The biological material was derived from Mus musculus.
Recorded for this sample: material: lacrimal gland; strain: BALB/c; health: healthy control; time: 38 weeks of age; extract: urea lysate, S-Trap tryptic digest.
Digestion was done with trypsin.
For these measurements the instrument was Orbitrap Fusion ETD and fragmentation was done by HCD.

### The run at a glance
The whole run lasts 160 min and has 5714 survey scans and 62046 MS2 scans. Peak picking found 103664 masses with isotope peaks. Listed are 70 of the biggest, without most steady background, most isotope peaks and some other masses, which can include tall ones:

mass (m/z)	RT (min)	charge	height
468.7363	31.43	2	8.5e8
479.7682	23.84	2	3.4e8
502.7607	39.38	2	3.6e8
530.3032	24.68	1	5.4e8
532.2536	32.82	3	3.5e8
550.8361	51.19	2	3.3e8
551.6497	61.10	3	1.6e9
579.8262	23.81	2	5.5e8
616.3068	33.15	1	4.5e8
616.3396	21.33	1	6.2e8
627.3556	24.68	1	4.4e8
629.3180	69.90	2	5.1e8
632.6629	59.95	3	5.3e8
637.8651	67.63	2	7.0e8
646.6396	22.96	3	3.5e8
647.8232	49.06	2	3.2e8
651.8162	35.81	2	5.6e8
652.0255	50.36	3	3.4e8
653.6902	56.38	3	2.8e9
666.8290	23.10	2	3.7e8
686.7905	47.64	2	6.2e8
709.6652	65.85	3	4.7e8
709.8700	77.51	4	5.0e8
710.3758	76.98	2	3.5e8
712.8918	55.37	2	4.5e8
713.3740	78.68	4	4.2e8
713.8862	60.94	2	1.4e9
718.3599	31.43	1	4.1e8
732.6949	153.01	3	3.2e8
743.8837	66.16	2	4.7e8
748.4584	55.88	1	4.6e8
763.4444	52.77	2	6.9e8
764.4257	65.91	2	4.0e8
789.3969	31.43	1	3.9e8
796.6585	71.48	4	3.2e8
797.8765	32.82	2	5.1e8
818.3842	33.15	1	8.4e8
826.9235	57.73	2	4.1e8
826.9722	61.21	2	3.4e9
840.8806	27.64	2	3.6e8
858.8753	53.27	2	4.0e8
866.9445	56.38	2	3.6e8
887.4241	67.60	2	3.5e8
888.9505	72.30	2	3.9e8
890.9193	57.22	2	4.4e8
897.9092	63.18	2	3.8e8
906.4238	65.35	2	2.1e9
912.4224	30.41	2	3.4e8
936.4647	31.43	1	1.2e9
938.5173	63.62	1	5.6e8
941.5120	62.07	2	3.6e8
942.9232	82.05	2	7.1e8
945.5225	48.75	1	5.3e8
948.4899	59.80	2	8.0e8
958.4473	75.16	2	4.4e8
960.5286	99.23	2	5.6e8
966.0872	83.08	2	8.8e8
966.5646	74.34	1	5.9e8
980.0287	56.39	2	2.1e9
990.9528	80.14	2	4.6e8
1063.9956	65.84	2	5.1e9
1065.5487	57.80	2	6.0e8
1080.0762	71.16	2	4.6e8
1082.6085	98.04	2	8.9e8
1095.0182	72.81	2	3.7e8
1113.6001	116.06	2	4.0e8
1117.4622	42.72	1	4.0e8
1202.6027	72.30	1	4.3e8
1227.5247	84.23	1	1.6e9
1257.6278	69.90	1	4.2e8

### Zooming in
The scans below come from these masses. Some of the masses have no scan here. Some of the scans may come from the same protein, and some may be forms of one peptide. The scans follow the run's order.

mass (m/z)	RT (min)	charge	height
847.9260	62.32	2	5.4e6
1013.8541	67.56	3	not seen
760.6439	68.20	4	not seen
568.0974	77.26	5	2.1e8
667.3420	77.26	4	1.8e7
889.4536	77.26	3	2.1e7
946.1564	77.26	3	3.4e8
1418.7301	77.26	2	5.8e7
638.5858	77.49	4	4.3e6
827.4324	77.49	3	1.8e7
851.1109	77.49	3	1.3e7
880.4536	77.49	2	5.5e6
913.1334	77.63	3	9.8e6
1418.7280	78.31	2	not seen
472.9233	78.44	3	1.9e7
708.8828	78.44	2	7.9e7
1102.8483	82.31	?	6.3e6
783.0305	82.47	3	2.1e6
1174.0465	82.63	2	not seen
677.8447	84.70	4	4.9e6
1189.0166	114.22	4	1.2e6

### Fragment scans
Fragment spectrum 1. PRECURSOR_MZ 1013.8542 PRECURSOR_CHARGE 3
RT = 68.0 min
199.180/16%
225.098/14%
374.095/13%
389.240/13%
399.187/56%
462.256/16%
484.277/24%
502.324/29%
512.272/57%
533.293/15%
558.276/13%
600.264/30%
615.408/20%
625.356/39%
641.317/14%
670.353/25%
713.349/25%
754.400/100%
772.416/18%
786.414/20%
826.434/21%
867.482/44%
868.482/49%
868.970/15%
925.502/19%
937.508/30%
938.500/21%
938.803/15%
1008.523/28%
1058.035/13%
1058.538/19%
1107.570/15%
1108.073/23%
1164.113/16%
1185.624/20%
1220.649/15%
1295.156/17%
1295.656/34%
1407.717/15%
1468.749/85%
Call: LLSHC[+45.9877]LLVTLASHHPADFTPAVHASLDK
Estimated confidence: highly likely
Fragment ions:
199.180/16% a2
225.098/14% none
374.095/13% int. SHC[+45.9877]
389.240/13% none
399.187/56% none
462.256/16% y4
484.277/24% none
502.324/29% none
512.272/57% none
533.293/15% y5
558.276/13% none
600.264/30% b5
615.408/20% none
625.356/39% none
641.317/14% none
670.353/25% y6
713.349/25% b6
754.400/100% none
772.416/18% none
786.414/20% b14²⁺
826.434/21% b7
867.482/44% none
868.482/49% none
868.970/15% none
925.502/19% b8
937.508/30% y9
938.500/21% none
938.803/15% none
1008.523/28% none
1058.035/13% y20²⁺
1058.538/19% y20²⁺ 13C
1107.570/15% y21²⁺
1108.073/23% y21²⁺ 13C
1164.113/16% y22²⁺
1185.624/20% y11
1220.649/15% y23²⁺
1295.156/17% y24²⁺
1295.656/34% y24²⁺ 13C
1407.717/15% none
1468.749/85% y14

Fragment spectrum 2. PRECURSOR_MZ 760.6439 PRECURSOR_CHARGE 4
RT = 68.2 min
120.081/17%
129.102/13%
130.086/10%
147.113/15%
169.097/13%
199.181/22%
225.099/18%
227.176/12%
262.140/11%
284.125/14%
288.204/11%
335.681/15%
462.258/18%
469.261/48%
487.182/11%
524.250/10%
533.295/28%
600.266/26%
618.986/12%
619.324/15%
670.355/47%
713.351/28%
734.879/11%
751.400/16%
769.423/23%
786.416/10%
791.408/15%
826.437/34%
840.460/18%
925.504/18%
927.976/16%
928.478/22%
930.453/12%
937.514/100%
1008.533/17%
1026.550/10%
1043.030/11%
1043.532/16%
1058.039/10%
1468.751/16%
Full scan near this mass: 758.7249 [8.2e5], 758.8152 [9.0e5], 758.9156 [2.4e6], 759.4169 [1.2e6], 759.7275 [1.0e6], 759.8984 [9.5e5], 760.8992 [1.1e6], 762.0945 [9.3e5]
Same neutral mass as scan 1, at another charge and at about the same time. The peaks in common include scan 1's b8, b14²⁺, y4, y5, y6, y9, y14 and y20²⁺.
Call: LLSHC[+45.9877]LLVTLASHHPADFTPAVHASLDK
Estimated confidence: almost certain
Fragment ions:
120.081/17% imm F
129.102/13% y1-H2O
130.086/10% y1-NH3
147.113/15% y1
169.097/13% int. PA
199.181/22% a2
225.099/18% int. SH
227.176/12% b2
262.140/11% y2
284.125/14% int. PAD
288.204/11% none
335.681/15% y6²⁺
462.258/18% y4
469.261/48% y9²⁺
487.182/11% int. LSHC[+45.9877]
524.250/10% none
533.295/28% y5
600.266/26% b5
618.986/12% b17³⁺
619.324/15% b17³⁺ 13C
670.355/47% y6
713.351/28% b6
734.879/11% y14²⁺
751.400/16% none
769.423/23% y7
786.416/10% b14²⁺
791.408/15% none
826.437/34% b7
840.460/18% y8
925.504/18% b8
927.976/16% b17²⁺
928.478/22% b17²⁺ 13C
930.453/12% none
937.514/100% y9
1008.533/17% b9-H2O
1026.550/10% b9
1043.030/11% b19-H2O²⁺
1043.532/16% b19-H2O²⁺ 13C
1058.039/10% y20²⁺
1468.751/16% y14

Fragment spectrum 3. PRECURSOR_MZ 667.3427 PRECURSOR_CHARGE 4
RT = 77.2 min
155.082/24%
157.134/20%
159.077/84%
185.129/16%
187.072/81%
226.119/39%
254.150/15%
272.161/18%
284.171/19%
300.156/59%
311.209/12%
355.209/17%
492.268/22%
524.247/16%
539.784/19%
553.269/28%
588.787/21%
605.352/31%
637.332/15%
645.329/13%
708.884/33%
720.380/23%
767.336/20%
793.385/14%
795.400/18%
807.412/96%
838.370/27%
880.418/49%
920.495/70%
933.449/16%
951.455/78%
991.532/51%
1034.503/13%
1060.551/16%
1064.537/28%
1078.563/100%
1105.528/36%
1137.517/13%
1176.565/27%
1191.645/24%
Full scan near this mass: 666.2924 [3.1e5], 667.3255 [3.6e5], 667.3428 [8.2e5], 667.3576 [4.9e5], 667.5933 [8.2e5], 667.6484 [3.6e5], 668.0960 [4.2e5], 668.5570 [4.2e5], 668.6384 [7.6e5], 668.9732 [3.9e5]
Call: DALASAAGHLDDLPGALSALSDLHAHK
Estimated confidence: almost certain
Fragment ions:
155.082/24% int. PG
157.134/20% int. AL-CO
159.077/84% a2
185.129/16% int. AL
187.072/81% b2
226.119/39% int. PGA
254.150/15% none
272.161/18% a3
284.171/19% y2
300.156/59% b3
311.209/12% none
355.209/17% y3
492.268/22% y4
524.247/16% none
539.784/19% y10²⁺
553.269/28% none
588.787/21% none
605.352/31% y5
637.332/15% none
645.329/13% none
708.884/33% y14²⁺
720.380/23% y6
767.336/20% none
793.385/14% none
795.400/18% none
807.412/96% y7
838.370/27% none
880.418/49% none
920.495/70% y8
933.449/16% none
951.455/78% none
991.532/51% y9
1034.503/13% none
1060.551/16% y10-H2O
1064.537/28% none
1078.563/100% y10
1105.528/36% none
1137.517/13% b12
1176.565/27% none
1191.645/24% y11

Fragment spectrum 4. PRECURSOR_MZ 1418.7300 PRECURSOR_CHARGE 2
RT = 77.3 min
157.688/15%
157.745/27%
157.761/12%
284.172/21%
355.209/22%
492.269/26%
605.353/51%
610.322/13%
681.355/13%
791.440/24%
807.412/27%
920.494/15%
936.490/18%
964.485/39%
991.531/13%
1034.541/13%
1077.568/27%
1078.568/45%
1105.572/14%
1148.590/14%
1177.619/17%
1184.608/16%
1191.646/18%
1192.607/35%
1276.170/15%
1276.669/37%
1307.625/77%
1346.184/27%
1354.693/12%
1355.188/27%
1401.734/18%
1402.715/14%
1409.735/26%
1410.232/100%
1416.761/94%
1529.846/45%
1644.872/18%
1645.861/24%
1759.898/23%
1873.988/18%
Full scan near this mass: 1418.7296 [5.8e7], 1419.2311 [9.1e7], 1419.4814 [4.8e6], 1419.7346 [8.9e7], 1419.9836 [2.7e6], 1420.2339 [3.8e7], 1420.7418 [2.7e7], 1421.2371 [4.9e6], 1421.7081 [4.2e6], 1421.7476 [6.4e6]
Compared with scan 3, this peptide measures about 170.10 Da heavier. The two peak together, so the shorter may have broken off the longer in the ion source. Shared peaks include scan 3's y3, y4, y5, y7, y8, y9, y10 and y11. Shifted by that mass: scan 3's b12 to 1307.625 (b14 here).
Call: VADALASAAGHLDDLPGALSALSDLHAHK
Estimated confidence: almost certain
Fragment ions:
157.688/15% none
157.745/27% none
157.761/12% none
284.172/21% y2
355.209/22% y3
492.269/26% y4
605.353/51% y5
610.322/13% b7-H2O
681.355/13% b8-H2O
791.440/24% none
807.412/27% y7
920.494/15% y8
936.490/18% a11
964.485/39% b11
991.531/13% y9
1034.541/13% none
1077.568/27% b12
1078.568/45% y10
1105.572/14% none
1148.590/14% y23²⁺
1177.619/17% none
1184.608/16% none
1191.646/18% y11
1192.607/35% b13
1276.170/15% y26²⁺
1276.669/37% y26²⁺ 13C
1307.625/77% b14
1346.184/27% none
1354.693/12% none
1355.188/27% none
1401.734/18% none
1402.715/14% none
1409.735/26% parent-H2O²⁺
1410.232/100% parent-NH3²⁺
1416.761/94% y14
1529.846/45% y15
1644.872/18% y16
1645.861/24% y16 13C
1759.898/23% y17
1873.988/18% none

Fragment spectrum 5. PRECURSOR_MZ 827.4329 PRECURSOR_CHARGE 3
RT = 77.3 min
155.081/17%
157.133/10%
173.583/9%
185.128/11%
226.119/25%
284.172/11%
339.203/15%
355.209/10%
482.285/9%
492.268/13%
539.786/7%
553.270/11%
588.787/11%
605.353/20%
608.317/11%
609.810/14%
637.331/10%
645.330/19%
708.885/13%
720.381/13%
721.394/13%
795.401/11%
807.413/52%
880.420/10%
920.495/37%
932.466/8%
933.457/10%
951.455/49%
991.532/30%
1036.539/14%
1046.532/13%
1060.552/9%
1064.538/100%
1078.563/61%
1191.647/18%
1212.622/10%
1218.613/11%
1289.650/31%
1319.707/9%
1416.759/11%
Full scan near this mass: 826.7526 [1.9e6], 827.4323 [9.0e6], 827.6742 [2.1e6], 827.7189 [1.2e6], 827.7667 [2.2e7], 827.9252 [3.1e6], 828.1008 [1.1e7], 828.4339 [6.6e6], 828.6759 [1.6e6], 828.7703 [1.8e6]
Compared with scan 3, the neutral mass is about 186.06 Da lighter. Shared peaks include that scan's y6, y7, y8, y9, y10, y10²⁺, y11 and y14²⁺. Shifted by that mass: that scan's b12 to 951.455 (b10 here).
Call: LASAAGHLDDLPGALSALSDLHAHK
Estimated confidence: almost certain
Fragment ions:
155.081/17% int. PG
157.133/10% a2
173.583/9% none
185.128/11% b2
226.119/25% int. PGA
284.172/11% y2
339.203/15% int. LPGA
355.209/10% y3
482.285/9% none
492.268/13% y4
539.786/7% y10²⁺
553.270/11% none
588.787/11% none
605.353/20% y5
608.317/11% b7
609.810/14% b13²⁺
637.331/10% none
645.330/19% b14²⁺
708.885/13% y14²⁺
720.381/13% y6
721.394/13% b8
795.401/11% none
807.413/52% y7
880.420/10% none
920.495/37% y8
932.466/8% none
933.457/10% none
951.455/49% b10
991.532/30% y9
1036.539/14% a11
1046.532/13% b11-H2O
1060.552/9% y10-H2O
1064.538/100% b11
1078.563/61% y10
1191.647/18% y11
1212.622/10% none
1218.613/11% b13
1289.650/31% b14
1319.707/9% y13
1416.759/11% y14

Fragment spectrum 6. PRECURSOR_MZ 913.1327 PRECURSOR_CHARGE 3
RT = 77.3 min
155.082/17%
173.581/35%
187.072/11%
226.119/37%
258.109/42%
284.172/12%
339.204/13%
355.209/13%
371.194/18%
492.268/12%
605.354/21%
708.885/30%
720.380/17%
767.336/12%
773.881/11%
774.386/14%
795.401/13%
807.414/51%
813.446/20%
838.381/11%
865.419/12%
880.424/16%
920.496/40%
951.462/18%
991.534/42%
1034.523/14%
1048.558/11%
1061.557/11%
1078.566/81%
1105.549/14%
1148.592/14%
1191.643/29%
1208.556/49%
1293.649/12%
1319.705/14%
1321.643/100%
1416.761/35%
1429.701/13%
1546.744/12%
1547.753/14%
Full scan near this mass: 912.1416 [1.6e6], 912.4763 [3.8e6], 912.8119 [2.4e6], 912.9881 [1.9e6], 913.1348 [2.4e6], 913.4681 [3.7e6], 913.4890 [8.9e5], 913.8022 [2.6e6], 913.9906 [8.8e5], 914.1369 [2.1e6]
Against scan 3, the neutral mass is about 71.03 Da heavier. The peaks in common include scan 3's y5, y6, y7, y8, y9, y10, y11 and y14²⁺. Shifted by that mass: scan 3's b2 to 258.109 (b3 here), b3 to 371.194 (b4 here), b12 to 1208.556 (b13 here).
Call: ADALASAAGHLDDLPGALSALSDLHAHK
Estimated confidence: almost certain
Fragment ions:
155.082/17% int. PG
173.581/35% none
187.072/11% b2
226.119/37% int. PGA
258.109/42% b3
284.172/12% y2
339.204/13% int. LPGA
355.209/13% y3
371.194/18% b4
492.268/12% y4
605.354/21% y5
708.885/30% y14²⁺
720.380/17% y6
767.336/12% none
773.881/11% b17²⁺
774.386/14% b17²⁺ 13C
795.401/13% none
807.414/51% y7
813.446/20% none
838.381/11% none
865.419/12% b10
880.424/16% none
920.496/40% y8
951.462/18% none
991.534/42% y9
1034.523/14% none
1048.558/11% none
1061.557/11% none
1078.566/81% y10
1105.549/14% none
1148.592/14% y23²⁺
1191.643/29% y11
1208.556/49% b13
1293.649/12% a14
1319.705/14% y13
1321.643/100% b14
1416.761/35% y14
1429.701/13% none
1546.744/12% b17
1547.753/14% b17 13C

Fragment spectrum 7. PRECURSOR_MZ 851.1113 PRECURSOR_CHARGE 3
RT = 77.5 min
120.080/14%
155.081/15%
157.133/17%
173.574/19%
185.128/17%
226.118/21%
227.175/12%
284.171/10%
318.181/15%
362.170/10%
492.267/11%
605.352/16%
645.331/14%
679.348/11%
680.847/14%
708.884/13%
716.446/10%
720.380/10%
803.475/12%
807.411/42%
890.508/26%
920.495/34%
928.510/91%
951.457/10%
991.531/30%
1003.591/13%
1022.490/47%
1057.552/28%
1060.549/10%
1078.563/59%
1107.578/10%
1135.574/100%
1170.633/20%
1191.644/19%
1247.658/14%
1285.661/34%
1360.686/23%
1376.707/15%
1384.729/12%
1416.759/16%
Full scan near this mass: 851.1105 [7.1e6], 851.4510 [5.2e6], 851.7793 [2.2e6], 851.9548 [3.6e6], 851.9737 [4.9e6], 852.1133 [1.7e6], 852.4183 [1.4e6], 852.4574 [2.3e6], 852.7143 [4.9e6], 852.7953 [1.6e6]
Against scan 5, this peptide measures about 71.04 Da heavier. The two peak together, so the shorter may have broken off the longer in the ion source. The peaks in common include scan 5's y6, y7, y8, y9, y10, y11, y14 and y14²⁺. Moved by the same mass, divided by the ion's charge: scan 5's b7 to 679.348 (b8 here), b10 to 1022.490 (b11 here), b11 to 1135.574 (b12 here), b13²⁺ to 645.331 (b14²⁺ here), b14 to 1360.686 (b15 here).
Call: ALASAAGHLDDLPGALSALSDLHAHK
Estimated confidence: almost certain
Fragment ions:
120.080/14% none
155.081/15% int. PG
157.133/17% a2
173.574/19% none
185.128/17% b2
226.118/21% int. PGA
227.175/12% none
284.171/10% y2
318.181/15% none
362.170/10% none
492.267/11% y4
605.352/16% y5
645.331/14% b14²⁺
679.348/11% b8
680.847/14% b15²⁺
708.884/13% y14²⁺
716.446/10% none
720.380/10% y6
803.475/12% none
807.411/42% y7
890.508/26% none
920.495/34% y8
928.510/91% none
951.457/10% none
991.531/30% y9
1003.591/13% none
1022.490/47% b11
1057.552/28% none
1060.549/10% y10-H2O
1078.563/59% y10
1107.578/10% a12
1135.574/100% b12
1170.633/20% none
1191.644/19% y11
1247.658/14% none
1285.661/34% none
1360.686/23% b15
1376.707/15% none
1384.729/12% none
1416.759/16% y14

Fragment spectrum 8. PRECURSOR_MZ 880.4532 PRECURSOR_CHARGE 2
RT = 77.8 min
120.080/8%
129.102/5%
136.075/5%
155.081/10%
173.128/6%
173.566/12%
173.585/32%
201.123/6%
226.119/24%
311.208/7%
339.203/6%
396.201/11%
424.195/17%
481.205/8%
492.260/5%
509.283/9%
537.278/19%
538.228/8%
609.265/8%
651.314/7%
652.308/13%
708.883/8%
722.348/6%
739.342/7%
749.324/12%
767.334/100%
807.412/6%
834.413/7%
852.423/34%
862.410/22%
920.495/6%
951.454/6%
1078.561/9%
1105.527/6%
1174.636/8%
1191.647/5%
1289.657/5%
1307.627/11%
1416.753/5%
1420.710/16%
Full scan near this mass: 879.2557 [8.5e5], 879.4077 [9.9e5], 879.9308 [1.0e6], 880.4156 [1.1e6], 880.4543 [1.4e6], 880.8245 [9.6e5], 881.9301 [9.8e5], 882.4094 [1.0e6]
Compared with scan 5, the neutral mass is about 720.39 Da lighter. Shared peaks include scan 5's y7, y8, y10, y11, y14 and y14²⁺.
Call: DDLPGALSALSDLHAHK
Estimated confidence: highly likely
Fragment ions:
120.080/8% none
129.102/5% y1-H2O
136.075/5% none
155.081/10% none
173.128/6% none
173.566/12% none
173.585/32% none
201.123/6% none
226.119/24% none
311.208/7% none
339.203/6% none
396.201/11% none
424.195/17% none
481.205/8% none
492.260/5% none
509.283/9% none
537.278/19% none
538.228/8% none
609.265/8% none
651.314/7% none
652.308/13% none
708.883/8% y14²⁺
722.348/6% none
739.342/7% none
749.324/12% none
767.334/100% none
807.412/6% y7
834.413/7% none
852.423/34% none
862.410/22% none
920.495/6% y8
951.454/6% none
1078.561/9% y10
1105.527/6% none
1174.636/8% none
1191.647/5% y11
1289.657/5% none
1307.627/11% none
1416.753/5% y14
1420.710/16% none

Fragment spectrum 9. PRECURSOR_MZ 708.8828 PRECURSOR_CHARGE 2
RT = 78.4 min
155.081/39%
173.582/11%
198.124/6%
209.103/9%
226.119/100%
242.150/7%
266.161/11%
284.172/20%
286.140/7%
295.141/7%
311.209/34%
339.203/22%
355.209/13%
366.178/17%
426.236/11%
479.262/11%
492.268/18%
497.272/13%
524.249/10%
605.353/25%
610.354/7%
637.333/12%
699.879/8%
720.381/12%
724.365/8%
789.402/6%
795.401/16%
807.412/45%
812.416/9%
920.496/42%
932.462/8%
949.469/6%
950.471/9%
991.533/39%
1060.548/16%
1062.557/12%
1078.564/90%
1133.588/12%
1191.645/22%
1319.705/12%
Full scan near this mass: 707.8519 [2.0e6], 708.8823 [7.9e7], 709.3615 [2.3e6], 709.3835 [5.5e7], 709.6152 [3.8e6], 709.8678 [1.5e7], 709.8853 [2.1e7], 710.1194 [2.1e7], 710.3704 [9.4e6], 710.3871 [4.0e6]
Relative to scan 8, the neutral mass is about 343.14 Da lighter. Shared peaks include scan 8's y7, y8, y10 and y11.
Call: PGALSALSDLHAHK
Estimated confidence: almost certain
Fragment ions:
155.081/39% b2
173.582/11% none
198.124/6% a3
209.103/9% int. HA
226.119/100% b3
242.150/7% int. GAL
266.161/11% y2-H2O
284.172/20% y2
286.140/7% none
295.141/7% none
311.209/34% a4
339.203/22% b4
355.209/13% y3
366.178/17% int. DLH
426.236/11% b5
479.262/11% b6-H2O
492.268/18% y4
497.272/13% b6
524.249/10% none
605.353/25% y5
610.354/7% b7
637.333/12% none
699.879/8% parent-H2O²⁺
720.381/12% y6
724.365/8% none
789.402/6% y7-H2O
795.401/16% none
807.412/45% y7
812.416/9% b9
920.496/42% y8
932.462/8% none
949.469/6% none
950.471/9% none
991.533/39% y9
1060.548/16% y10-H2O
1062.557/12% b11
1078.564/90% y10
1133.588/12% b12
1191.645/22% y11
1319.705/12% y13

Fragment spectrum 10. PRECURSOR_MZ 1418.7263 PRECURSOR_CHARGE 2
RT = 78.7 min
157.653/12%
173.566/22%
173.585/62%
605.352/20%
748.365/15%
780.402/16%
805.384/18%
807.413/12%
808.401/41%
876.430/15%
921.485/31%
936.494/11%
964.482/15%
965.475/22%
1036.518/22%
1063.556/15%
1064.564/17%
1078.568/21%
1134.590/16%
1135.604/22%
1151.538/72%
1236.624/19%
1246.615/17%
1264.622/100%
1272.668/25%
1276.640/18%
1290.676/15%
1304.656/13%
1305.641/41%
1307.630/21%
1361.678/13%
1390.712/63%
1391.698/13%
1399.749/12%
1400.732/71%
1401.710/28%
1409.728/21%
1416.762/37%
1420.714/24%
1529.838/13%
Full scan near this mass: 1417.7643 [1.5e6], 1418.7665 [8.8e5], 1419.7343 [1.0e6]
The same precursor as scan 4. Recurring here: scan 4's b11, b14, y5, y7, y10, y14 and y15.
Call: VADALASAAGHLDDLPGALSALSDLHAHK
Estimated confidence: about even
Fragment ions:
157.653/12% none
173.566/22% none
173.585/62% none
605.352/20% y5
748.365/15% none
780.402/16% none
805.384/18% none
807.413/12% y7
808.401/41% none
876.430/15% none
921.485/31% none
936.494/11% a11
964.482/15% b11
965.475/22% none
1036.518/22% none
1063.556/15% none
1064.564/17% none
1078.568/21% y10
1134.590/16% none
1135.604/22% none
1151.538/72% none
1236.624/19% none
1246.615/17% none
1264.622/100% none
1272.668/25% none
1276.640/18% none
1290.676/15% none
1304.656/13% none
1305.641/41% none
1307.630/21% b14
1361.678/13% none
1390.712/63% none
1391.698/13% none
1399.749/12% y14-NH3
1400.732/71% none
1401.710/28% none
1409.728/21% parent-H2O²⁺
1416.762/37% y14
1420.714/24% b15
1529.838/13% y15

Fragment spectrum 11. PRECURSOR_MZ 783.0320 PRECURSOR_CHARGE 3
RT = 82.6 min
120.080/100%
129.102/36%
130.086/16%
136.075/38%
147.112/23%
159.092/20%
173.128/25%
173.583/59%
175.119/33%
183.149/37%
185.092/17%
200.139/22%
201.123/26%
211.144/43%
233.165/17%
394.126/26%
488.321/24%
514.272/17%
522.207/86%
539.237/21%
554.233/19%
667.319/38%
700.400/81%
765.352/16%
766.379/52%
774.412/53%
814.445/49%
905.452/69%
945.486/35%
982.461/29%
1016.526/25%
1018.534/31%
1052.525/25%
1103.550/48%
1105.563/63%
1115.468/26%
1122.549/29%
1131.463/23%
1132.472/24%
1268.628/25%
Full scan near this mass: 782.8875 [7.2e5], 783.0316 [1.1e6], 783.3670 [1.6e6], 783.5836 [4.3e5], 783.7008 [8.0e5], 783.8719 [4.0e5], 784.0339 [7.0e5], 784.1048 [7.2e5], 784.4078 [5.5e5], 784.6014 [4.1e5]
Call: SHSNQLVTDC[+45.9877]ISAMNPDTVLR
Estimated confidence: almost certain
Fragment ions:
120.080/100% none
129.102/36% none
130.086/16% none
136.075/38% none
147.112/23% none
159.092/20% none
173.128/25% none
173.583/59% none
175.119/33% y1
183.149/37% none
185.092/17% none
200.139/22% none
201.123/26% none
211.144/43% none
233.165/17% none
394.126/26% none
488.321/24% y4
514.272/17% none
522.207/86% none
539.237/21% none
554.233/19% b5
667.319/38% b6
700.400/81% y6
765.352/16% none
766.379/52% b7
774.412/53% none
814.445/49% y7
905.452/69% none
945.486/35% y8
982.461/29% b9
1016.526/25% y9
1018.534/31% none
1052.525/25% none
1103.550/48% y10
1105.563/63% none
1115.468/26% none
1122.549/29% none
1131.463/23% b10
1132.472/24% b10 13C
1268.628/25% none

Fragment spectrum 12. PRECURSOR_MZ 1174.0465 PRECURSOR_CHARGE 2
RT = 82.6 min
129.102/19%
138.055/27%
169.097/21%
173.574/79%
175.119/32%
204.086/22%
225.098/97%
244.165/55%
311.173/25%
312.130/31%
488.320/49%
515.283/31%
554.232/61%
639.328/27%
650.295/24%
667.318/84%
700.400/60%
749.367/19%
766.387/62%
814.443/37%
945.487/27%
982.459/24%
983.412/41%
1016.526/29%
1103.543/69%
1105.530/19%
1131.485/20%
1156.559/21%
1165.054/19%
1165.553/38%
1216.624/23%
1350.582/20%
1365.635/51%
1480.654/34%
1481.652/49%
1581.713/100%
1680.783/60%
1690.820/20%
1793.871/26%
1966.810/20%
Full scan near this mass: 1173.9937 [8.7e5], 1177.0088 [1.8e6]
Same neutral mass as scan 11, at another charge and at about the same time. Shared peaks include scan 11's b9, y1, y4, y6, y7, y8, y9 and y10.
Call: SHSNQLVTDC[+45.9877]ISAMNPDTVLR
Estimated confidence: almost certain
Fragment ions:
129.102/19% none
138.055/27% none
169.097/21% none
173.574/79% none
175.119/32% y1
204.086/22% none
225.098/97% b2
244.165/55% none
311.173/25% none
312.130/31% b3
488.320/49% y4
515.283/31% none
554.232/61% b5
639.328/27% none
650.295/24% b6-NH3
667.318/84% b6
700.400/60% y6
749.367/19% b7-NH3
766.387/62% b7
814.443/37% y7
945.487/27% y8
982.459/24% b9
983.412/41% none
1016.526/29% y9
1103.543/69% y10
1105.530/19% none
1131.485/20% none
1156.559/21% none
1165.054/19% parent-H2O²⁺
1165.553/38% parent-H2O²⁺ 13C
1216.624/23% none
1350.582/20% none
1365.635/51% y12
1480.654/34% y13
1481.652/49% y13 13C
1581.713/100% y14
1680.783/60% y15
1690.820/20% none
1793.871/26% y16
1966.810/20% none

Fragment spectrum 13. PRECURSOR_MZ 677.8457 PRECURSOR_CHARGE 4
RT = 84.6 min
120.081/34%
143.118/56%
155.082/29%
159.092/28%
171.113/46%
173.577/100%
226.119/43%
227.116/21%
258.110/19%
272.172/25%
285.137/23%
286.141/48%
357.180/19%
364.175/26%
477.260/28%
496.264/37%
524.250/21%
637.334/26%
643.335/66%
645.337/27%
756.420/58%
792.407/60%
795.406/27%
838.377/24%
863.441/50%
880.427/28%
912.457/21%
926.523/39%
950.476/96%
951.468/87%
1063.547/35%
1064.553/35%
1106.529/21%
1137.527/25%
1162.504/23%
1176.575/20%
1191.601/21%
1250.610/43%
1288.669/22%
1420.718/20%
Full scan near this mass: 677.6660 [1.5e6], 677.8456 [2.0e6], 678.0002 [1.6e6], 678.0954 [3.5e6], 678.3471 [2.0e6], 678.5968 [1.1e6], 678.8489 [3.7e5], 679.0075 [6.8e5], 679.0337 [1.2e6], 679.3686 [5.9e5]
Against scan 4, the neutral mass is about 128.09 Da lighter. Shifted by that mass: scan 4's y3 to 227.116 (y2 here), y4 to 364.175 (y3 here), y5 to 477.260 (y4 here), y8 to 792.407 (y7 here), y9 to 863.441 (y8 here).
Call: VADALASAAGHLDDLPGALSALSDLHAH
Estimated confidence: highly likely
Fragment ions:
120.081/34% none
143.118/56% a2
155.082/29% none
159.092/28% none
171.113/46% b2
173.577/100% none
226.119/43% int. PGA
227.116/21% y2
258.110/19% int. ADA
272.172/25% none
285.137/23% none
286.141/48% b3
357.180/19% b4
364.175/26% y3
477.260/28% y4
496.264/37% none
524.250/21% none
637.334/26% none
643.335/66% none
645.337/27% none
756.420/58% none
792.407/60% y7
795.406/27% none
838.377/24% none
863.441/50% y8
880.427/28% none
912.457/21% none
926.523/39% none
950.476/96% y9
951.468/87% none
1063.547/35% y10
1064.553/35% y10 13C
1106.529/21% none
1137.527/25% none
1162.504/23% none
1176.575/20% none
1191.601/21% y12
1250.610/43% none
1288.669/22% y13
1420.718/20% b15

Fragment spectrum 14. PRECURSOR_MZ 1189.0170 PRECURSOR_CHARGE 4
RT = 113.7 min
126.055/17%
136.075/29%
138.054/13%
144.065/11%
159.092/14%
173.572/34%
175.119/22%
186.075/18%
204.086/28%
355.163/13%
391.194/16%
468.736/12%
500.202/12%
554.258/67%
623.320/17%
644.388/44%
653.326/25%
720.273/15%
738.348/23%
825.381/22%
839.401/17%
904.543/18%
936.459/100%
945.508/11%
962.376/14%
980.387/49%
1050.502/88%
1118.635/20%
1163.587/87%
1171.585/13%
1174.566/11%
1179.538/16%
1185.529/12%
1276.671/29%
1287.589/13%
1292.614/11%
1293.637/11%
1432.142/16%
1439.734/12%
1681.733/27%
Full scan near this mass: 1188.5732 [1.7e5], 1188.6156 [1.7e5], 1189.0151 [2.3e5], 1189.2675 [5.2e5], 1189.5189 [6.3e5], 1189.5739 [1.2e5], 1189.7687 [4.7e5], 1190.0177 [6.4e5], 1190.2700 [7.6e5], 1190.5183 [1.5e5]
Call: not identified

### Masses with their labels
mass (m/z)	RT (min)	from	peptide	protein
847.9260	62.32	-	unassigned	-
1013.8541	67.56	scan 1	LLSHC[+45.9877]LLVTLASHHPADFTPAVHASLDK	Hba (or a close relative)
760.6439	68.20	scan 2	LLSHC[+45.9877]LLVTLASHHPADFTPAVHASLDK	Hba (or a close relative)
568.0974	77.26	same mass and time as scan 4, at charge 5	VADALASAAGHLDDLPGALSALSDLHAHK	Hba (or a close relative)
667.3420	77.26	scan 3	DALASAAGHLDDLPGALSALSDLHAHK	Hba (or a close relative)
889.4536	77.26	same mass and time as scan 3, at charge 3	DALASAAGHLDDLPGALSALSDLHAHK	Hba (or a close relative)
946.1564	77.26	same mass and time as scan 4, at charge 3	VADALASAAGHLDDLPGALSALSDLHAHK	Hba (or a close relative)
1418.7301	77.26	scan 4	VADALASAAGHLDDLPGALSALSDLHAHK	Hba (or a close relative)
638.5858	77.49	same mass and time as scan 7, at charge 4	ALASAAGHLDDLPGALSALSDLHAHK	Hba (or a close relative)
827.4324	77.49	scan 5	LASAAGHLDDLPGALSALSDLHAHK	Hba (or a close relative)
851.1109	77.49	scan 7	ALASAAGHLDDLPGALSALSDLHAHK	Hba (or a close relative)
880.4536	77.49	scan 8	DDLPGALSALSDLHAHK	Hba (or a close relative)
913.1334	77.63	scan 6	ADALASAAGHLDDLPGALSALSDLHAHK	Hba (or a close relative)
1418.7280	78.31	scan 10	VADALASAAGHLDDLPGALSALSDLHAHK (uncertain)	Hba (or a close relative), if the peptide is right
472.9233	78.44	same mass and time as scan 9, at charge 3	PGALSALSDLHAHK	Hba (or a close relative)
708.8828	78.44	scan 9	PGALSALSDLHAHK	Hba (or a close relative)
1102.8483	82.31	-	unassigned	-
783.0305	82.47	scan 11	SHSNQLVTDC[+45.9877]ISAMNPDTVLR	Bpnt1
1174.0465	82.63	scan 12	SHSNQLVTDC[+45.9877]ISAMNPDTVLR	Bpnt1
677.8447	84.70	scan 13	VADALASAAGHLDDLPGALSALSDLHAH	Hba (or a close relative)
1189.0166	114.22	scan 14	unassigned	-

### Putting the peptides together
- Scans 1, 2, 3, 4, 5, 6, 7, 8, 9 and 13: 9 peptides of Hemoglobin subunit alpha (Hba, P01942). These scans cover residues 63-91 and 101-128 of its 142 residues. Scan 10 may belong here too.